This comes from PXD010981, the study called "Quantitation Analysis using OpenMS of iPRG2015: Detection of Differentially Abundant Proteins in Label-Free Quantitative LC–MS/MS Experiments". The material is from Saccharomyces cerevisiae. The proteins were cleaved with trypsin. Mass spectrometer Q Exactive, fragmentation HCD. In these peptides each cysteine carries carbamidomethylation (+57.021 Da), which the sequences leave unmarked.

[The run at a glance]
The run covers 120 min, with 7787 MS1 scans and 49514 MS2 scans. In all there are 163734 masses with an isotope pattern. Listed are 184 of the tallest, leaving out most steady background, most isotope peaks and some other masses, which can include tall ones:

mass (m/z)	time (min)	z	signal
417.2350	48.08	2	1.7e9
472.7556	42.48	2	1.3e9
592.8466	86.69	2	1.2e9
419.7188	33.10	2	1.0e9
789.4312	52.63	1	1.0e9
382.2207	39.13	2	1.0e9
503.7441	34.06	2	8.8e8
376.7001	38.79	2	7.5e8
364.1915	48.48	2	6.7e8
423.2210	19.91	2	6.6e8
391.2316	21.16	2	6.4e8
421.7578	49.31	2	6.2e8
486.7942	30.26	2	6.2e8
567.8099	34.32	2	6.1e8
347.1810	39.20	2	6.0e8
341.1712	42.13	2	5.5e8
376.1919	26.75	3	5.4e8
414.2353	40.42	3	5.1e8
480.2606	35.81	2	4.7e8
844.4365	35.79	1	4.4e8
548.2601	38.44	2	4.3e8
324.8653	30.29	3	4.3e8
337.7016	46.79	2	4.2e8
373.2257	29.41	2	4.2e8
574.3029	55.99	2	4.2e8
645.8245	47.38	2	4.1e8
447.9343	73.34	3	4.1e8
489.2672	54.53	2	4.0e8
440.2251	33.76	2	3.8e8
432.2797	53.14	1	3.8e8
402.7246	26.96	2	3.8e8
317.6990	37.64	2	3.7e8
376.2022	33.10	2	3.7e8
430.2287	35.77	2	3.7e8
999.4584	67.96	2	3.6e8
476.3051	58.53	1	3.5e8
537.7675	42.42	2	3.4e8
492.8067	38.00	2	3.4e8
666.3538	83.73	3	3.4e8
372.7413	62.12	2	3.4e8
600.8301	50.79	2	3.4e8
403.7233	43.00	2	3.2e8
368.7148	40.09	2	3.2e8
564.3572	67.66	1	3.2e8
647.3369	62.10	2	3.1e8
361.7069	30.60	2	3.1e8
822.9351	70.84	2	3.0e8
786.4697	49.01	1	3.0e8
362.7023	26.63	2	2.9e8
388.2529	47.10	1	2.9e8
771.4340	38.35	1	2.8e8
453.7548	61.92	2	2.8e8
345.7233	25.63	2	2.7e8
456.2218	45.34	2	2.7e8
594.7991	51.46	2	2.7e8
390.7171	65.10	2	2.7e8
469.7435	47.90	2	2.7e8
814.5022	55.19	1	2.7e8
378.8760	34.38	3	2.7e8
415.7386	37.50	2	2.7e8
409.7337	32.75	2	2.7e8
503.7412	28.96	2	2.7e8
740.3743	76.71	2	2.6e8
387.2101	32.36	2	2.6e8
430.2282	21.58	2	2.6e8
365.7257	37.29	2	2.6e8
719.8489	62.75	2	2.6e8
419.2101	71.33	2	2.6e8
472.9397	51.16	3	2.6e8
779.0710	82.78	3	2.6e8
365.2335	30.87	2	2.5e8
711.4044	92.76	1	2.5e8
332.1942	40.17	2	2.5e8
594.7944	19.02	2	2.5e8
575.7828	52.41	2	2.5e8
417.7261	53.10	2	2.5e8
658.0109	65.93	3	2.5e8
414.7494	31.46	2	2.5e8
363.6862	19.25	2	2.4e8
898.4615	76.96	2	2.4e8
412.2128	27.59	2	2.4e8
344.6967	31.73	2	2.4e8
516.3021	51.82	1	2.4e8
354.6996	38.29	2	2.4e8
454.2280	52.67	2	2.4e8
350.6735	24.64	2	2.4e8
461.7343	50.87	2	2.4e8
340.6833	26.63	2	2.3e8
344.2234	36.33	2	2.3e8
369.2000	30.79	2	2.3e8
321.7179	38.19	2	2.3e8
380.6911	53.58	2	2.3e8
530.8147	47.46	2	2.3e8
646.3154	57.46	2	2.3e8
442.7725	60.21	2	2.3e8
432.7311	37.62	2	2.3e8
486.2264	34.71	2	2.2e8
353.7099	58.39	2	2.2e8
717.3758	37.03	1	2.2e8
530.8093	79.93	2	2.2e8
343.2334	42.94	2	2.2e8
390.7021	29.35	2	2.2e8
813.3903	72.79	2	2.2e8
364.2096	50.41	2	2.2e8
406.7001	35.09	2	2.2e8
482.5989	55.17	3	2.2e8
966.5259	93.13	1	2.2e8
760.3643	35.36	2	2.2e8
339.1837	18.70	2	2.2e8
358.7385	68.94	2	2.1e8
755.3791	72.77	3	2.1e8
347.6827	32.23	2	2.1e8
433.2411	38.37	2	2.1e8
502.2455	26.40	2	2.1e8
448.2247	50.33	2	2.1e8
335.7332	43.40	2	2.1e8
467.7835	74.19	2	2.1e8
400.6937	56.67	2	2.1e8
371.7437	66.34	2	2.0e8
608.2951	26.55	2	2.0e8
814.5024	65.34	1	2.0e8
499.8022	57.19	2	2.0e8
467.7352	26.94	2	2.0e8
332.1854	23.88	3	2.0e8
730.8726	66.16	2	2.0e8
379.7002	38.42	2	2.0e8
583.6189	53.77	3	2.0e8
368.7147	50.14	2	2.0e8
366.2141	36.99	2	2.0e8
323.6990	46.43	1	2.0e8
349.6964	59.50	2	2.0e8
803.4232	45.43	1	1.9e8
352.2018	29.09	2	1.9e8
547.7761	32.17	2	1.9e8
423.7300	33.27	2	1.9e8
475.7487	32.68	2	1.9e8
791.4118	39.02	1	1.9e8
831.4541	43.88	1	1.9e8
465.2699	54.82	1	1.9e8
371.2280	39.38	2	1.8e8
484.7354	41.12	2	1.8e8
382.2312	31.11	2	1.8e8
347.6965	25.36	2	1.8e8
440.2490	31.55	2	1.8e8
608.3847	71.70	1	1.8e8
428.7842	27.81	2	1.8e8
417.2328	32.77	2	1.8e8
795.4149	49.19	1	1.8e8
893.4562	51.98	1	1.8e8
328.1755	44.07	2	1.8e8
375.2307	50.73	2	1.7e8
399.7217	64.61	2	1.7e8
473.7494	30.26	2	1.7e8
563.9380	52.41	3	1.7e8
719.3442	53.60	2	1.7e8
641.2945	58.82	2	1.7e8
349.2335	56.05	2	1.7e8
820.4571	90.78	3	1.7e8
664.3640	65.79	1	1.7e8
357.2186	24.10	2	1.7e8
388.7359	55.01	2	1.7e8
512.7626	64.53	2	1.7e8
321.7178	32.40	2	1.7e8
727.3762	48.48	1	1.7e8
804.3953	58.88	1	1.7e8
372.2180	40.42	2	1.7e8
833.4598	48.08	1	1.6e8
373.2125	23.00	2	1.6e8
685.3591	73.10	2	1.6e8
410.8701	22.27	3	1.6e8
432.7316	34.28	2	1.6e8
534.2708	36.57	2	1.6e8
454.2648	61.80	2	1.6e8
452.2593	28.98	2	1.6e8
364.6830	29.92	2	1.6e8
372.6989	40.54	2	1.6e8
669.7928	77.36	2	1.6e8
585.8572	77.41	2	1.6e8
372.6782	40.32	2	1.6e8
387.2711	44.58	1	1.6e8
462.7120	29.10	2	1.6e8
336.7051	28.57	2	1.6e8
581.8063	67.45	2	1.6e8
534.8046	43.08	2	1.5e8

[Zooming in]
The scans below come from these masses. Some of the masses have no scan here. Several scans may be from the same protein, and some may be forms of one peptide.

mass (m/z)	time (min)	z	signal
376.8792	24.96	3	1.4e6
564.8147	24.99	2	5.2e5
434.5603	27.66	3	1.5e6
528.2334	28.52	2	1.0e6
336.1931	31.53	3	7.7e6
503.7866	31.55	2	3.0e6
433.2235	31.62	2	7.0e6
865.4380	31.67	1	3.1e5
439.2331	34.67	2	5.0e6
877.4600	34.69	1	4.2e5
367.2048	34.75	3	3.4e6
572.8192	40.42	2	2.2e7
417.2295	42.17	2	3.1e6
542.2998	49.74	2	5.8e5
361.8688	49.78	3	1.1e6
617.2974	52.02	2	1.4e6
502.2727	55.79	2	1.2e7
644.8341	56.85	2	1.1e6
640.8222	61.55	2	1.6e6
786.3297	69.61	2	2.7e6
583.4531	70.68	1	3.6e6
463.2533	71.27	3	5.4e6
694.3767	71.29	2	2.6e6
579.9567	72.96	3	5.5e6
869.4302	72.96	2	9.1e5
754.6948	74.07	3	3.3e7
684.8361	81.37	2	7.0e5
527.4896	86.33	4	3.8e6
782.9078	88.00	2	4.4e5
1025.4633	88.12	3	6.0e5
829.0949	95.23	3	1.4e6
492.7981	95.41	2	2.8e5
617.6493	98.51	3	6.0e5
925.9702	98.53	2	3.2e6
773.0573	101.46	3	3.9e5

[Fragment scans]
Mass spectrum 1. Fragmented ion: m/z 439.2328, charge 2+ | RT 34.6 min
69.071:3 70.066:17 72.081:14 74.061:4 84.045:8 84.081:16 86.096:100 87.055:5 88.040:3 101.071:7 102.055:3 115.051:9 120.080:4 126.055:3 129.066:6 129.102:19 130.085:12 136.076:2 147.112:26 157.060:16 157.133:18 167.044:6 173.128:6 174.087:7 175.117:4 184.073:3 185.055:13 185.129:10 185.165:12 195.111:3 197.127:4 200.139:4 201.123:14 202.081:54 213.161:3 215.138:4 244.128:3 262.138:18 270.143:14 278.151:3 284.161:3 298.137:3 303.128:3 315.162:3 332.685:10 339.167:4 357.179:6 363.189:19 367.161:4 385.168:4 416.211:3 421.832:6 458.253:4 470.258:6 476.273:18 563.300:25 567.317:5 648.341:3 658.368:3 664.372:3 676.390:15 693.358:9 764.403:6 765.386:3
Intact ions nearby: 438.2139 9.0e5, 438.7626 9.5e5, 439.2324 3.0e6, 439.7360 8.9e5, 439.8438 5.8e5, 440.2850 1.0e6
Candidate peptides:
1. SNLSLTDK, probability 99%
Protein: Maintenance of telomere capping protein 1 (MTC1, P47018)
Identified fragments: y1 (147.112), y2 (262.138), y3 (363.189), y4 (476.273), y5 (563.300), y6 (676.390), b2 (202.081), b3 (315.162), y1-H2O (129.102), y1-NH3 (130.085), y2-H2O (244.128), y4-H2O (458.253), y6-H2O (658.368), b2-H2O (184.073), b2-NH3 (185.055), b3-NH3 (298.137), b4-NH3 (385.168), a2 (174.087), internal LS-CO (173.128), internal LT-H2O (197.127), internal LS (201.123), internal LT (215.138), immonium T (74.061), immonium K-NH3 (84.081), immonium L/I (86.096), immonium N (87.055), immonium D (88.040)

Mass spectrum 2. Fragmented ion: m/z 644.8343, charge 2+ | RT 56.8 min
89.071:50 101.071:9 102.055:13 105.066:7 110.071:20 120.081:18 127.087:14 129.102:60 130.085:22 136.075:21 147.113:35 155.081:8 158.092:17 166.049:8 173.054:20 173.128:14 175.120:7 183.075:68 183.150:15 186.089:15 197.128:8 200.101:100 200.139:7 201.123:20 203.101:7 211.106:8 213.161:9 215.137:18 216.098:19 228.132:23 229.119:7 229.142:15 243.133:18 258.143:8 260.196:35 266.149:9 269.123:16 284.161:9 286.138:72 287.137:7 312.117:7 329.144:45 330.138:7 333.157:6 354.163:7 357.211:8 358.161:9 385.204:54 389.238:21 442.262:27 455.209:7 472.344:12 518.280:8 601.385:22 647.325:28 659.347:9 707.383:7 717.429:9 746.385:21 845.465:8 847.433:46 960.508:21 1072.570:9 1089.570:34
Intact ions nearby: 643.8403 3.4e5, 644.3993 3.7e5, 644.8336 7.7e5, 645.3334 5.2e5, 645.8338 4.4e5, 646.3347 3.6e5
Candidate peptides:
1. AQELTVEEIEK, probability 99%
Protein: tRNA (adenine(58)-N(1))-methyltransferase non-catalytic subunit TRM6 (GCD10, P41814)
Identified fragments: y1 (147.113), y3 (389.238), y4 (518.280), y5 (647.325), y6 (746.385), y7 (847.433), y8 (960.508), y9 (1089.570), b2 (200.101), b3 (329.144), y1-H2O (129.102), y1-NH3 (130.085), y2-H2O (258.143), b2-NH3 (183.075), b3-NH3 (312.117), internal VEE (358.161), immonium Q (101.071), immonium E (102.055)

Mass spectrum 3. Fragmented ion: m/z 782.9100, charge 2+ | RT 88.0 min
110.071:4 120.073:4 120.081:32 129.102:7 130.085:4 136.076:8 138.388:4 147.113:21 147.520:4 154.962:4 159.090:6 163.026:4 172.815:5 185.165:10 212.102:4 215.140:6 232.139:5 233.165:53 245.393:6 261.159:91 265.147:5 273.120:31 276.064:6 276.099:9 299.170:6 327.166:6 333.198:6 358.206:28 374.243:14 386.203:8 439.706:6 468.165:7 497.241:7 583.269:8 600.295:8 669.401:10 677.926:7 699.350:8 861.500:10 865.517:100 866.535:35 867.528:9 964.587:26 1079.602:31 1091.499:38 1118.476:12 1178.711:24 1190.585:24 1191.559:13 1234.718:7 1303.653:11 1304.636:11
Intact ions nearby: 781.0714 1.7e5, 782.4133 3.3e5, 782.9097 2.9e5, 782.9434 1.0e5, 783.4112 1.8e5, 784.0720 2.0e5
Candidate peptides:
1. IFLVCDQELDAIK via the M+1 peak, probability 85%
Protein: Bud site selection protein 7 (BUD7, Q08754)
Identified fragments: y1 (147.113), y9 (1091.499), y11 (1303.653), b2 (261.159), b3 (374.243), y1-H2O (129.102), y1-NH3 (130.085), a2 (233.165), immonium F (120.081)

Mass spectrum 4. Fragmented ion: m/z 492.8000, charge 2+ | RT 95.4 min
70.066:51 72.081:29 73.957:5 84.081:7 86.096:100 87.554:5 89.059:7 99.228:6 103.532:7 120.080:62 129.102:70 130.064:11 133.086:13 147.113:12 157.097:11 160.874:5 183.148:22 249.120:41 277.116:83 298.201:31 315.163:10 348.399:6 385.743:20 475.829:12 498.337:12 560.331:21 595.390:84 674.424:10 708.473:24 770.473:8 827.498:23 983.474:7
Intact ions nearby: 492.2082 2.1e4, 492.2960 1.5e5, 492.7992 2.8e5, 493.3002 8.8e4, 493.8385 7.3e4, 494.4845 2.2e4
Candidate peptides:
1. FELPPLLR, probability 80%
Protein: DNA replication ATP-dependent helicase/nuclease DNA2 (DNA2, P38859), if the peptide is right
Identified fragments: y4 (498.337), y5 (595.390), y5++ (298.201), y6 (708.473), b2 (277.116), a2 (249.120), immonium P (70.066), immonium L/I (86.096), immonium F (120.080)

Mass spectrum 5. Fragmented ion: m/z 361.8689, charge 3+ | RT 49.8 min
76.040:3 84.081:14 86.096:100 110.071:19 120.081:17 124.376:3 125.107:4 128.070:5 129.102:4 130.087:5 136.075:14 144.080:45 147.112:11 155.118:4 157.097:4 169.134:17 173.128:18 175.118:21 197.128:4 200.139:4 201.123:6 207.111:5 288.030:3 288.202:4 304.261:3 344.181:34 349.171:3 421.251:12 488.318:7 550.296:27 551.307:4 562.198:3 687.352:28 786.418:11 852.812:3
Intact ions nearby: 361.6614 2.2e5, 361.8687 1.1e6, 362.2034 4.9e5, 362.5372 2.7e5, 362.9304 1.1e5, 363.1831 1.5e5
Candidate peptides:
1. LSPVHEFVR, probability 99%
Protein: tRNA (uracil-O(2)-)-methyltransferase (TRM44, Q02648)
Identified fragments: y1 (175.118), y3 (421.251), y4 (550.296), y5 (687.352), y5++ (344.181), y6 (786.418), b2 (201.123), a2 (173.128), internal PV-CO (169.134), internal PV (197.128), immonium L/I (86.096), immonium H (110.071), immonium F (120.081)

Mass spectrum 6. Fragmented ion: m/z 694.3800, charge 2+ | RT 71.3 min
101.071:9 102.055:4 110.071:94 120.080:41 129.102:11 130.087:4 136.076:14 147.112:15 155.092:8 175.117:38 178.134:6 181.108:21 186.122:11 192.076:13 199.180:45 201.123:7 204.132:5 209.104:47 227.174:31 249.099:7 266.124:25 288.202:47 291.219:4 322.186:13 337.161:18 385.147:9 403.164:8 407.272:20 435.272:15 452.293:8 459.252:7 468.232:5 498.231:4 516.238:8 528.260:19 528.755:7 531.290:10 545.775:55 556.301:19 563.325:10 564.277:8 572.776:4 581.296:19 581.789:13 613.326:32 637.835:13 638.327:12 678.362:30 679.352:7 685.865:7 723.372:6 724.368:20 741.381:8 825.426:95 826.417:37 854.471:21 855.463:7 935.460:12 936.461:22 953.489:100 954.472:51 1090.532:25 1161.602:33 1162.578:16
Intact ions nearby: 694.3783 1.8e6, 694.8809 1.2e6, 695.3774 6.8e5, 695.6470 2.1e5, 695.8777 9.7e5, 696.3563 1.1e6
Candidate peptides:
1. ILAHQFFNELR, probability 90%
Protein: Protein kinase MCK1 (MCK1, P21965)
Identified fragments: y1 (175.117), y2 (288.202), y4 (531.290), y5 (678.362), y6 (825.426), y7 (953.489), y8 (1090.532), y8++ (545.775), y9 (1161.602), y9++ (581.296), y10++ (637.835), b2 (227.174), b4 (435.272), b5 (563.325), y7-H2O (935.460), y7-NH3 (936.461), y7-H2O++ (468.232), y9-NH3++ (572.776), b8-NH3 (954.472), a2 (199.180), precursor-NH3++ (685.865), internal AH-CO (181.108), internal AH (209.104), internal HQ (266.124), internal LAH (322.186), internal AHQ (337.161), immonium Q (101.071), immonium E (102.055), immonium H (110.071), immonium F (120.080)

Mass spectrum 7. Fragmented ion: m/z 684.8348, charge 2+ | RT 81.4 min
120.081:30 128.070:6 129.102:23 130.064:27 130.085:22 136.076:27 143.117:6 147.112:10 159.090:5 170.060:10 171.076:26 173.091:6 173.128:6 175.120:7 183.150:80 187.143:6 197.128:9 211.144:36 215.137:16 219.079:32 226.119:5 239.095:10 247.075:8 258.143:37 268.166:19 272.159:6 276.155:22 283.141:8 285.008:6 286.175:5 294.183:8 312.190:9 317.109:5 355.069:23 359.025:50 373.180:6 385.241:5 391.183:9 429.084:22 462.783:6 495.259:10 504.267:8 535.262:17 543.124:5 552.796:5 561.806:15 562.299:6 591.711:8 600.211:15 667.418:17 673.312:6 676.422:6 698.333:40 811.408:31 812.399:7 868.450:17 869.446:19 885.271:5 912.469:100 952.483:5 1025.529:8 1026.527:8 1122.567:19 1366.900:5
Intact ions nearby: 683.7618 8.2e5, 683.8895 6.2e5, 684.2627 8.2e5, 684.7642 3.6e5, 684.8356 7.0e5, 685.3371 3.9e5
Candidate peptides:
1. DMPITIYQMTR, probability 99%
Protein: Probable proline--tRNA ligase, mitochondrial (AIM10, P39965)
Identified fragments: y1 (175.120), y4 (535.262), y5 (698.333), y6 (811.408), y7 (912.469), y8 (1025.529), y9++ (561.806), b2 (247.075), y8-H2O++ (504.267), y9-H2O++ (552.796), a2 (219.079), internal PIT-H2O (294.183), internal PIT (312.190), immonium Y (136.076), y8 isotope (1026.527)

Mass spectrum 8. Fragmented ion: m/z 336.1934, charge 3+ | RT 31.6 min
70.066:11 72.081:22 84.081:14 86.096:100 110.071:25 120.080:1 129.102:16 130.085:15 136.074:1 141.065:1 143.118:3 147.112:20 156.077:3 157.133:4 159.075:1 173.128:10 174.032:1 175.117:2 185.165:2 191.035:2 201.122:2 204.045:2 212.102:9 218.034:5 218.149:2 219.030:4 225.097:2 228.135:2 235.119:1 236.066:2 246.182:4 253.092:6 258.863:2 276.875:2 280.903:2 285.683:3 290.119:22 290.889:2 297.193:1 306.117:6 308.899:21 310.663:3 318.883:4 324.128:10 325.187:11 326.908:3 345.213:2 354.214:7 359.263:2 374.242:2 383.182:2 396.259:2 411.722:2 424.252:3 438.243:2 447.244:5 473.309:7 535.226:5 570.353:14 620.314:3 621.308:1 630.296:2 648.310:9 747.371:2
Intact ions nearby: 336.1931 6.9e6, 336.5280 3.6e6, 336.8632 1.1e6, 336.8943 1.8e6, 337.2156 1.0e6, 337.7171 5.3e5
Candidate peptides:
1. IADHPNIVK, probability 99%
Protein: Protein kinase MCK1 (MCK1, P21965)
Identified fragments: y1 (147.112), y2 (246.182), y3 (359.263), y4 (473.309), y5 (570.353), y5++ (285.683), y6++ (354.214), y7++ (411.722), y8++ (447.244), b6 (648.310), y1-H2O (129.102), y1-NH3 (130.085), y8-H2O++ (438.243), b6-H2O (630.296), a2 (157.133), a6 (620.314), internal PN (212.102), internal DH-CO (225.097), internal NI (228.135), internal HP (235.119), internal DH (253.092), internal ADH (324.128), internal PNI (325.187), internal PNIV (424.252), immonium P (70.066), immonium V (72.081), immonium K-NH3 (84.081), immonium L/I (86.096), immonium H (110.071)

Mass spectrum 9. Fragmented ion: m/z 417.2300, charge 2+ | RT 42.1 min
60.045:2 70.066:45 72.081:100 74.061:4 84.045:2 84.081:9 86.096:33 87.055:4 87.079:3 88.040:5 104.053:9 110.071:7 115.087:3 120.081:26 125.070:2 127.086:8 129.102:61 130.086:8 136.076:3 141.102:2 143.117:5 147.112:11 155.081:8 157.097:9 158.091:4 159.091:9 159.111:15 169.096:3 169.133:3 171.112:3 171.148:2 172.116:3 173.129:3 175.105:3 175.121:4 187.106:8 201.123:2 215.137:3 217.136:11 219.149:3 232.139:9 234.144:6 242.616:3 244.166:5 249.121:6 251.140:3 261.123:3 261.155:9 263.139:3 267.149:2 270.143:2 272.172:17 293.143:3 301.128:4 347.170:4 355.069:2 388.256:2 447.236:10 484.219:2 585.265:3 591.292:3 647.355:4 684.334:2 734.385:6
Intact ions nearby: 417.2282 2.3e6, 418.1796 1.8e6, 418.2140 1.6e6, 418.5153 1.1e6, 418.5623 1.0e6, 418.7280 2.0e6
Candidate peptides:
1. VSSIWNK, probability 98%
Protein: Maintenance of telomere capping protein 1 (MTC1, P47018)
Identified fragments: y1 (147.112), y2 (261.155), y3 (447.236), y5 (647.355), y6 (734.385), b2 (187.106), y1-H2O (129.102), y1-NH3 (130.086), b2-H2O (169.096), a2 (159.111), immonium S (60.045), immonium V (72.081), immonium K-NH3 (84.081), immonium L/I (86.096), immonium N (87.055), immonium W (159.091)

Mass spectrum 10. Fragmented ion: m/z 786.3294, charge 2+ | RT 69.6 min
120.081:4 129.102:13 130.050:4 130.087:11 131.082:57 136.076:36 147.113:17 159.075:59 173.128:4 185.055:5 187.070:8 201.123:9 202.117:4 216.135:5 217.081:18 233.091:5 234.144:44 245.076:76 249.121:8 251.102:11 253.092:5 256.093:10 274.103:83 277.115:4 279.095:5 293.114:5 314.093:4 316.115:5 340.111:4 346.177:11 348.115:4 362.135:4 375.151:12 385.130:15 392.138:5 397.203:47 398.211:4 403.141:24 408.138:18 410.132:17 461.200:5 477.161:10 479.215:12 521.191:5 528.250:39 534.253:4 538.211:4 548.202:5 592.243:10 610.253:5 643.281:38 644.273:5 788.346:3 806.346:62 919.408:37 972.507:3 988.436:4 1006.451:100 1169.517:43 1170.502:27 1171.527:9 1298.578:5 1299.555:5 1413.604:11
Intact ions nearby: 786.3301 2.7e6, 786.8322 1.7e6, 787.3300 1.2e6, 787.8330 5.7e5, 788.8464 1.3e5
Candidate peptides:
1. SADEYSLYDMYSK, probability 99%
Protein: Altered inheritance of mitochondria protein 41, mitochondrial (AIM41, Q12032)
Identified fragments: y1 (147.113), y2 (234.144), y3 (397.203), y4 (528.250), y5 (643.281), y6 (806.346), y7 (919.408), y8 (1006.451), y9 (1169.517), y10 (1298.578), y11 (1413.604), b2 (159.075), b3 (274.103), b4 (403.141), y1-H2O (129.102), y1-NH3 (130.087), y2-H2O (216.135), y8-H2O (988.436), b3-H2O (256.093), b4-H2O (385.130), b5-H2O (548.202), a2 (131.082), a4 (375.151), internal SL-CO (173.128), internal AD (187.070), internal SL (201.123), internal DE-CO (217.081), internal YS-H2O (233.091), internal DE (245.076), internal YS (251.102), internal YD (279.095), internal EY (293.114), internal ADE (316.115), internal DEY (408.138), internal SLYD (479.215), immonium Y (136.076)

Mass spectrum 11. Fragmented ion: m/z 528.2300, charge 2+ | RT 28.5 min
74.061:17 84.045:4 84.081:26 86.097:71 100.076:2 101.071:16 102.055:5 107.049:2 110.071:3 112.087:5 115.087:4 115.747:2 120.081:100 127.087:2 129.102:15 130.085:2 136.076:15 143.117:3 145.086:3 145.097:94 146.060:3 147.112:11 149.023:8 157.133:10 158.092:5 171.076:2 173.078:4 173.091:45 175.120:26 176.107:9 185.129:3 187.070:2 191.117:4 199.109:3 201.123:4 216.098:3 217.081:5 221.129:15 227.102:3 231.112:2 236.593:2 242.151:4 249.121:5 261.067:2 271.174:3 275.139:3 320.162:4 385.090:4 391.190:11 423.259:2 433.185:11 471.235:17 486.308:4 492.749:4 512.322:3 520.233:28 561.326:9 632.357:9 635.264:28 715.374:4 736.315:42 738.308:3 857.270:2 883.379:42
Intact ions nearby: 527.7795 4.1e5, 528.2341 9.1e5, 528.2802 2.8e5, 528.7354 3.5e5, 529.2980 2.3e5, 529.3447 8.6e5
Candidate peptides:
1. TAFTDESER, probability 90%
Protein: tRNA (uracil-O(2)-)-methyltransferase (TRM44, Q02648)
Identified fragments: y1 (175.120), y3 (391.190), y4 (520.233), y5 (635.264), y6 (736.315), y7 (883.379), b2 (173.091), b3 (320.162), y1-NH3 (158.092), y7-H2O++ (433.185), a1 (74.061), a2 (145.097), internal TD (217.081), immonium E-H2O (84.045), immonium E (102.055), immonium R-NH3 (112.087), immonium F (120.081)

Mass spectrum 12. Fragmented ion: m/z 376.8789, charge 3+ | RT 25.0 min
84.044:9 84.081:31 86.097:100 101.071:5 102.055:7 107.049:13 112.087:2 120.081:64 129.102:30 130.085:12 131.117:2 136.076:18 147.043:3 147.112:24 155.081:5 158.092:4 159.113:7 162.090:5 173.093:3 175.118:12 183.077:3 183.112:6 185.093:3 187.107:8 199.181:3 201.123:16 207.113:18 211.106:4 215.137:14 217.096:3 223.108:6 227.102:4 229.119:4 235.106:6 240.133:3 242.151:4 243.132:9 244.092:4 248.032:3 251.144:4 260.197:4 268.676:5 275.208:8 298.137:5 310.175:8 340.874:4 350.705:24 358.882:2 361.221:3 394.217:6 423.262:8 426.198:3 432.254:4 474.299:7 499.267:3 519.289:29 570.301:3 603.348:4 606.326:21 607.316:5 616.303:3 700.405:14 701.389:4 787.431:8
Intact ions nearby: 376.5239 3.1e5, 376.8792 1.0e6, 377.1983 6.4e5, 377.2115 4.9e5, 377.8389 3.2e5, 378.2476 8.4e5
Candidate peptides:
1. IEVSPEAQKK, probability 99%
Protein: C-1-tetrahydrofolate synthase, mitochondrial (MIS1, P09440)
Identified fragments: y1 (147.112), y2 (275.208), y4 (474.299), y5 (603.348), y6 (700.405), y6++ (350.705), y7 (787.431), y7++ (394.217), b2 (243.132), y1-H2O (129.102), y1-NH3 (130.085), y9-H2O++ (499.267), a2 (215.137), internal PEA (298.137), internal PEAQ (426.198), immonium E-H2O (84.044), immonium K-NH3 (84.081), immonium L/I (86.097), immonium Q (101.071), immonium E (102.055)

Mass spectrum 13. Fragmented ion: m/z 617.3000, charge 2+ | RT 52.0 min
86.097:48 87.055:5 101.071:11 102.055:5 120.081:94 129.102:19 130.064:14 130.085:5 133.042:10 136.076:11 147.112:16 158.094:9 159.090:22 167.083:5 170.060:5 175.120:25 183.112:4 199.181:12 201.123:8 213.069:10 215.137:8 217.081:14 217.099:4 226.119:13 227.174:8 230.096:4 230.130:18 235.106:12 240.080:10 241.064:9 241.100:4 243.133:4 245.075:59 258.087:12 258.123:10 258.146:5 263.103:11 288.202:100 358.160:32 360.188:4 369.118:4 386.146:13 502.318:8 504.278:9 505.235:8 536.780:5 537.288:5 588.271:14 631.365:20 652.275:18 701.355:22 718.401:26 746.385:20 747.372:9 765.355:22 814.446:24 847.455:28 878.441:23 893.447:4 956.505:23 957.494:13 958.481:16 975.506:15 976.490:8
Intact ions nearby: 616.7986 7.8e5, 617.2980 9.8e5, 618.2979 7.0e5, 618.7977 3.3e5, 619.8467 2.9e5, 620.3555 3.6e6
Candidate peptides:
1. CPQETLTDLR via the M+1 peak, probability 99%
Protein: Conserved oligomeric Golgi complex subunit 1 (COG1, P53079)
Identified fragments: y1 (175.120), y2 (288.202), y4 (504.278), y6 (718.401), y7 (847.455), y8 (975.506), y9++ (536.780), b2 (258.087), b3 (386.146), y1-NH3 (158.094), y8-H2O (957.494), y8-NH3 (958.481), b2-H2O (240.080), b3-NH3 (369.118), a1 (133.042), a2 (230.096), a3 (358.160), immonium L/I (86.097), immonium Q (101.071), immonium E (102.055)

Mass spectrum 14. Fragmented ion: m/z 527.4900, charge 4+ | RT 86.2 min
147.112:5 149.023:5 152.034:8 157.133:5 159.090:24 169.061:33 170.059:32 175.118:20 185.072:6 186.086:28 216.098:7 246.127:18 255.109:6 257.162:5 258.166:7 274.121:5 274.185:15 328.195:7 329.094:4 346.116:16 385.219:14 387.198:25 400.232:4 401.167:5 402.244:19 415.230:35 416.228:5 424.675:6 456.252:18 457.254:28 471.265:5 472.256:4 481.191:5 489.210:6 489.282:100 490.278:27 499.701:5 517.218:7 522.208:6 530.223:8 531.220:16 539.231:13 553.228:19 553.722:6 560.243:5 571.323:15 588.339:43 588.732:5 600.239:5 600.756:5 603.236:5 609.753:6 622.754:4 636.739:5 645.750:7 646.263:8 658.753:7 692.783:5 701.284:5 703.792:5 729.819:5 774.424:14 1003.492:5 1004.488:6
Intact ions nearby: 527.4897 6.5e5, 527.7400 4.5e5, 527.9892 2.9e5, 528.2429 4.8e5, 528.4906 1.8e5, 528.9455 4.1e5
Candidate peptides: no confident match

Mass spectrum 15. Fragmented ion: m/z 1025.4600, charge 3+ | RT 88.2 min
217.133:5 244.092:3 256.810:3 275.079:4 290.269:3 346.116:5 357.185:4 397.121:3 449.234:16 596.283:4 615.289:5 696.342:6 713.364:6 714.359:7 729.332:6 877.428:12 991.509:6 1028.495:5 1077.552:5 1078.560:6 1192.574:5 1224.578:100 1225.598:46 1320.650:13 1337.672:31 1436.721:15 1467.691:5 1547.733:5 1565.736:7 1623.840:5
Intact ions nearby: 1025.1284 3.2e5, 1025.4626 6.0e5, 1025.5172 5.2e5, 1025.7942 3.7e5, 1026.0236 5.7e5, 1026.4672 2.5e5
Candidate peptides:
1. CNAFSSNPFGGANANPFGADSINSNISQSK via the M+1 peak, probability 70%
2. CNAFSSNPFGGAN[Deamidated]ANPFGADSINSNISQSK, probability 5%
3. CNAFSSN[Deamidated]PFGGANANPFGADSINSNISQSK, probability 5%
4. CNAFSSNPFGGANAN[Deamidated]PFGADSINSNISQSK, probability 5%
Protein: 20S rRNA accumulation protein 4 (TSR4, P25040)
Identified fragments for the first candidate: y4 (449.234), y8 (877.428), y10 (1077.552), y11 (1192.574), y13 (1320.650), y14 (1467.691), b2 (275.079), b3 (346.116), y15-NH3 (1547.733), internal GAD (244.092), y10 isotope (1078.560)

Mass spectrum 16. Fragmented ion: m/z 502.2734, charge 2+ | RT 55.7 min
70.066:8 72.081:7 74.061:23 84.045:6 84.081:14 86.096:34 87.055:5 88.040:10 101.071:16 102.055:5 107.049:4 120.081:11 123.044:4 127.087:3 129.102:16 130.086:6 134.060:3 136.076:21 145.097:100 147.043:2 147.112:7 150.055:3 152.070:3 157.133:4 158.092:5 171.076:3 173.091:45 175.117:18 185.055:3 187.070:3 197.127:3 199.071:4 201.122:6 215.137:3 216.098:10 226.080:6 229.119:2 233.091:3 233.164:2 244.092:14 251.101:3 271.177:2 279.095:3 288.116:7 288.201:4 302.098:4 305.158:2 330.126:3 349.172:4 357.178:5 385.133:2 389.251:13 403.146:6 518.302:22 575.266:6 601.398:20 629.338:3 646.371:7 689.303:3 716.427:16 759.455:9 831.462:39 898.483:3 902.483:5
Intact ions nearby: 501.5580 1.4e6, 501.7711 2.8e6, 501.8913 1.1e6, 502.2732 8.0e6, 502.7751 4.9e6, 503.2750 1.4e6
Candidate peptides:
1. VDSAIEKNK, probability 25%
2. NELQPVFR via the M+1 peak, probability 20%
Protein: Transcription factor BYE1 (BYE1, P36106), if the peptide is right
Identified fragments for the first candidate: y1 (147.112), y3 (389.251), y4 (518.302), y1-H2O (129.102), y1-NH3 (130.086), immonium V (72.081), immonium E-H2O (84.045), immonium K-NH3 (84.081), immonium L/I (86.096), immonium N (87.055), immonium D (88.040), immonium E (102.055)

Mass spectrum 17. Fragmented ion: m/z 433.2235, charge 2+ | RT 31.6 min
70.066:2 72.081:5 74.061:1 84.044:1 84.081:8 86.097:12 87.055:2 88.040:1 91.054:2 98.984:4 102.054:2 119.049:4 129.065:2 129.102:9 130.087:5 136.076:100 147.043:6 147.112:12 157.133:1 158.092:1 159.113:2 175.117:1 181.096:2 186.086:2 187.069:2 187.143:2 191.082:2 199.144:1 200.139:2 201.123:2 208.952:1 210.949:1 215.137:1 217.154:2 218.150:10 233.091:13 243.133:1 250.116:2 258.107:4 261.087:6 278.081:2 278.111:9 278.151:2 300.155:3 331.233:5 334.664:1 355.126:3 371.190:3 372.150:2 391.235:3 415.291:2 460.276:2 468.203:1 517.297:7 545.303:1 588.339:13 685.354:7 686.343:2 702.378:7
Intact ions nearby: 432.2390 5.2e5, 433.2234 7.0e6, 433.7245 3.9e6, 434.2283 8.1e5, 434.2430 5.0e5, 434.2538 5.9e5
Candidate peptides:
1. YNAGELAK, probability 99%
Protein: C-1-tetrahydrofolate synthase, mitochondrial (MIS1, P09440)
Identified fragments: y1 (147.112), y2 (218.150), y3 (331.233), y4 (460.276), y5 (517.297), y6 (588.339), y7 (702.378), b2 (278.111), y1-H2O (129.102), y1-NH3 (130.087), y2-H2O (200.139), y2-NH3 (201.123), y7-NH3 (685.354), b2-NH3 (261.087), a2 (250.116), internal AG (129.065), internal NA-CO (158.092), internal NA (186.086), internal GE (187.069), internal EL-CO (215.137), internal EL (243.133), internal AGE (258.107), internal GEL (300.155), internal AGEL (371.190), internal NAGE (372.150), immonium E-H2O (84.044), immonium K-NH3 (84.081), immonium L/I (86.097), immonium N (87.055), immonium E (102.054), immonium Y (136.076)

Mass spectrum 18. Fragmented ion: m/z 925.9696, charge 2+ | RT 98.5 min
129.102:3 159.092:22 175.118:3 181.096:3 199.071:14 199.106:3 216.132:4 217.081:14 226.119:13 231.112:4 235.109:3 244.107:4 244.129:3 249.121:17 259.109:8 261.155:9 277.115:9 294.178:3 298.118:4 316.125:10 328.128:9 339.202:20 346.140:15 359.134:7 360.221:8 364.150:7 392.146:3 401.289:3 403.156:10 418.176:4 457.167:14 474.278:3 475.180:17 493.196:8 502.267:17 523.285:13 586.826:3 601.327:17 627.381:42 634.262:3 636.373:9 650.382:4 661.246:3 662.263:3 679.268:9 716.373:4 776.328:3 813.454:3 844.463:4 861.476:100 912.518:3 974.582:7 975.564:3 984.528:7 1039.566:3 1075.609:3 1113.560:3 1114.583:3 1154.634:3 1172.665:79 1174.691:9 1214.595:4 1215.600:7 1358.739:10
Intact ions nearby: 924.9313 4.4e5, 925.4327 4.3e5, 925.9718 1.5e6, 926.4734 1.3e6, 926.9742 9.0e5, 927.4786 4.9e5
Candidate peptides:
1. EFSEWPTIPQLYVNK, probability 99%
Protein: Monothiol glutaredoxin-5, mitochondrial (GRX5, Q02784)
Identified fragments: y2 (261.155), y3 (360.221), y4 (523.285), y5 (636.373), y7 (861.476), y8 (974.582), y9 (1075.609), y10 (1172.665), y10++ (586.826), y11 (1358.739), b2 (277.115), b3 (364.150), b4 (493.196), b5 (679.268), b6 (776.328), y1-H2O (129.102), y2-NH3 (244.129), y7-NH3 (844.463), y10-H2O (1154.634), b2-H2O (259.109), b3-H2O (346.140), b4-H2O (475.180), a2 (249.121), internal PT-H2O (181.096), internal SE-H2O (199.071), internal PT (199.106), internal SE (217.081), internal PQ (226.119), internal EW-H2O (298.118), internal EW (316.125), internal IPQ (339.202), internal SEW (403.156), internal PQLY (502.267), internal PTIPQL (650.382), immonium W (159.092)

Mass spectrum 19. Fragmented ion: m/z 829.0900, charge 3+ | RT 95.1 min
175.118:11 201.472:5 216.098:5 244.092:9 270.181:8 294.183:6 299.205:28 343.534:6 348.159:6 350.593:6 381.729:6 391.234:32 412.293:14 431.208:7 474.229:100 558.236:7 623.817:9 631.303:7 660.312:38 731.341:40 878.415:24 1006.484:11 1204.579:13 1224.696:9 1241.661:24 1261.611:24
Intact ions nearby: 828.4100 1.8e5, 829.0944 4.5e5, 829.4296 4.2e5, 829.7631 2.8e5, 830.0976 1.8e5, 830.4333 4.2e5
Candidate peptides: no peptide assigned

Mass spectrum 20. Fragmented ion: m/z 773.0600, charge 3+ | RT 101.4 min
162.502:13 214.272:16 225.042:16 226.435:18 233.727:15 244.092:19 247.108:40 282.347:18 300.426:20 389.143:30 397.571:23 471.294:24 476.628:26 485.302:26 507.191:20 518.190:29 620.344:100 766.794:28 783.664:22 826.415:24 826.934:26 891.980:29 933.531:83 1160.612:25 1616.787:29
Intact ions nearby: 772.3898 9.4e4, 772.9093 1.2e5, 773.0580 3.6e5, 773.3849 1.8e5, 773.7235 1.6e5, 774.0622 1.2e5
Candidate peptides: no confident match

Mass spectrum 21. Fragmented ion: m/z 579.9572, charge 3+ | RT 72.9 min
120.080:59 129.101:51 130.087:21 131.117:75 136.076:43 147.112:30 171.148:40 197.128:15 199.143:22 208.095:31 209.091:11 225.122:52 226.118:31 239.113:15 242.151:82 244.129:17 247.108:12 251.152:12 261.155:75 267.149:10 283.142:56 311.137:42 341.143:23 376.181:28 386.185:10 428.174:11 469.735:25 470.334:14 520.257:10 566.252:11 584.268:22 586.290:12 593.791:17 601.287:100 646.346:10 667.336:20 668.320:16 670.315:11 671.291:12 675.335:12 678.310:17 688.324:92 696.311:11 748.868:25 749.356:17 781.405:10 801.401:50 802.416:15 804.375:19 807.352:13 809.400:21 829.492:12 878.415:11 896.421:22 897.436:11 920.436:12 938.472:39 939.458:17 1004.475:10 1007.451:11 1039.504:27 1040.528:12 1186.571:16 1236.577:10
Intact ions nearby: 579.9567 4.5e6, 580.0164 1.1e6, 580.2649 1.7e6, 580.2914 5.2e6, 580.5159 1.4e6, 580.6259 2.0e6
Candidate peptides:
1. LQYFFTHLSPQDNK, probability 99%
Protein: Protein kinase MCK1 (MCK1, P21965)
Identified fragments: y1 (147.112), y2 (261.155), y3 (376.181), y5 (601.287), y6 (688.324), y7 (801.401), y8 (938.472), y8++ (469.735), y9 (1039.504), y9++ (520.257), y10 (1186.571), y10++ (593.791), y11++ (667.336), y12++ (748.868), b2 (242.151), y1-H2O (129.101), y1-NH3 (130.087), y2-NH3 (244.129), y5-NH3 (584.268), y6-H2O (670.315), y6-NH3 (671.291), y13-NH3++ (804.375), b2-NH3 (225.122), b7-NH3 (920.436), internal PQ (226.118), internal TH (239.113), internal HL (251.152), internal YF-CO (283.142), internal YF (311.137), internal PQD (341.143), internal SPQD (428.174), immonium F (120.080), immonium Y (136.076)

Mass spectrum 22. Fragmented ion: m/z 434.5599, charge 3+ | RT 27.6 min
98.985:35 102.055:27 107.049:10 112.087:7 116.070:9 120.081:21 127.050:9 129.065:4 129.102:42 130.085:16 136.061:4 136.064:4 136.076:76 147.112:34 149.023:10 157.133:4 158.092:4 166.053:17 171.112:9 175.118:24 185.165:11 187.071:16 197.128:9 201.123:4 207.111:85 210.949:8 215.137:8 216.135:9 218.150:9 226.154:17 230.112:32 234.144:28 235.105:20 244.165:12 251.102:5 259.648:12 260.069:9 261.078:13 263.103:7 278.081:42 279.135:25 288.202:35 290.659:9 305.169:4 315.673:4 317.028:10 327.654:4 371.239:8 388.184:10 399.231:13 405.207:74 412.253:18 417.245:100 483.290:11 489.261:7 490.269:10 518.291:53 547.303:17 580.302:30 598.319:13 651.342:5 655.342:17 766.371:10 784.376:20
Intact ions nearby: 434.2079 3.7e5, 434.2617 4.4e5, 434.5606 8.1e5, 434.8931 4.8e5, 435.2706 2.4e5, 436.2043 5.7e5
Candidate peptides:
1. KPSVADGELGNSK, probability 99%
Protein: Maintenance of telomere capping protein 1 (MTC1, P47018)
Identified fragments: y1 (147.112), y2 (234.144), y4 (405.207), y5 (518.291), y5++ (259.648), b2 (226.154), b4 (412.253), b5 (483.290), b6 (598.319), b7 (655.342), b8 (784.376), y1-H2O (129.102), y1-NH3 (130.085), y2-H2O (216.135), y4-NH3 (388.184), b6-H2O (580.302), b6-H2O++ (290.659), b8-H2O (766.371), immonium E (102.055)

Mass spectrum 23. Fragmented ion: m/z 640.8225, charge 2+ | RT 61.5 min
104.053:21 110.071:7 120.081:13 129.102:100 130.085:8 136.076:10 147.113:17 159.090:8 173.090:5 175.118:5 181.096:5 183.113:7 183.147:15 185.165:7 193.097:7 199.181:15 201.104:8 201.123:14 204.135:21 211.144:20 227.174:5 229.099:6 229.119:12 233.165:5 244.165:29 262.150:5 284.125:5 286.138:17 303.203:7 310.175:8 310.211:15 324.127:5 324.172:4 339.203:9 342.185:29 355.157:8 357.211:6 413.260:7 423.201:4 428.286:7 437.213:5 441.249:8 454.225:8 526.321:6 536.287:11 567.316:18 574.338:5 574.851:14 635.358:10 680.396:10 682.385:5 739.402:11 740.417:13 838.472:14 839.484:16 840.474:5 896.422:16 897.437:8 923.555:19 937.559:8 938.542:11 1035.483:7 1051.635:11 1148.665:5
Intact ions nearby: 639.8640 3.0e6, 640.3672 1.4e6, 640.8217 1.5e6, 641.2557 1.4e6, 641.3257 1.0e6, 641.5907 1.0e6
Candidate peptides:
1. LDGVSAVDDVYK, probability 90%
Protein: mRNA cleavage and polyadenylation factor CLP1 (CLP1, Q08685)
Identified fragments: y1 (147.113), y2 (310.175), b2 (229.119), b3 (286.138), y1-H2O (129.102), y1-NH3 (130.085), b5-H2O (454.225), a2 (201.123), immonium Y (136.076)

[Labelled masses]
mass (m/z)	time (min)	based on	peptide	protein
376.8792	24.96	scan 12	IEVSPEAQKK	MIS1
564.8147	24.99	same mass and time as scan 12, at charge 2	IEVSPEAQKK	MIS1
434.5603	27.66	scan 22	KPSVADGELGNSK	MTC1
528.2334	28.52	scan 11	TAFTDESER	TRM44
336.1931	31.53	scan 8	IADHPNIVK	MCK1
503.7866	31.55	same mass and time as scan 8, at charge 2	IADHPNIVK	MCK1
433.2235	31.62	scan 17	YNAGELAK	MIS1
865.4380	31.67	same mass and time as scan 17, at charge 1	YNAGELAK	MIS1
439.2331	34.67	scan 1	SNLSLTDK	MTC1
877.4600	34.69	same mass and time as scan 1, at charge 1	SNLSLTDK	MTC1
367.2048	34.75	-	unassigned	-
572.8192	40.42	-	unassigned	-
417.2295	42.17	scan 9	VSSIWNK	MTC1
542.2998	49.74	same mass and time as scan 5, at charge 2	LSPVHEFVR	TRM44
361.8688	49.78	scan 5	LSPVHEFVR	TRM44
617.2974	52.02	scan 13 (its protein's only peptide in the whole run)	CPQETLTDLR via the M+1 peak	COG1 (rests on one peptide)
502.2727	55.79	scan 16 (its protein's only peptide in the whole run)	VDSAIEKNK (only a guess)	BYE1, if the peptide is right (rests on one peptide)
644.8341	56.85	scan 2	AQELTVEEIEK	GCD10
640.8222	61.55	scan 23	LDGVSAVDDVYK	CLP1
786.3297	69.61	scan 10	SADEYSLYDMYSK	AIM41
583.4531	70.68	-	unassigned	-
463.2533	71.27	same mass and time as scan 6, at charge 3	ILAHQFFNELR	MCK1
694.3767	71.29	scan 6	ILAHQFFNELR	MCK1
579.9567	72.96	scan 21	LQYFFTHLSPQDNK	MCK1
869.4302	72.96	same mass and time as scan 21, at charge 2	LQYFFTHLSPQDNK	MCK1
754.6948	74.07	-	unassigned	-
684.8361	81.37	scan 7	DMPITIYQMTR	AIM10
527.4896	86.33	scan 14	unassigned	-
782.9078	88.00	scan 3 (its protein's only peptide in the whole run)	IFLVCDQELDAIK via the M+1 peak	BUD7 (rests on one peptide)
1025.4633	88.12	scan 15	CNAFSSNPFGGANANPFGADSINSNISQSK via the M+1 peak (uncertain)	TSR4
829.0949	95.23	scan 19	unassigned	-
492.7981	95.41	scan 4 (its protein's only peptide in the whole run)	FELPPLLR (uncertain)	DNA2, if the peptide is right (rests on one peptide)
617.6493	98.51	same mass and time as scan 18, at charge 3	EFSEWPTIPQLYVNK	GRX5
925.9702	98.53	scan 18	EFSEWPTIPQLYVNK	GRX5
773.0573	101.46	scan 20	unassigned	-

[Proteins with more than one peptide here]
- Scans 1, 9 and 22: 3 peptides of Maintenance of telomere capping protein 1 (MTC1, P47018). These scans cover residues 72-79, 163-169 and 271-283 of its 478 residues.
- Scans 5 and 11: 2 peptides of tRNA (uracil-O(2)-)-methyltransferase (TRM44, Q02648). These scans cover residues 133-141 and 217-225 of its 567 residues.
- Scans 6, 8 and 21: 3 peptides of Protein kinase MCK1 (MCK1, P21965). These scans cover residues 86-108 and 321-331 of its 375 residues.
- Scans 12 and 17: 2 peptides of C-1-tetrahydrofolate synthase, mitochondrial (MIS1, P09440). These scans cover residues 159-166 and 880-889 of its 975 residues.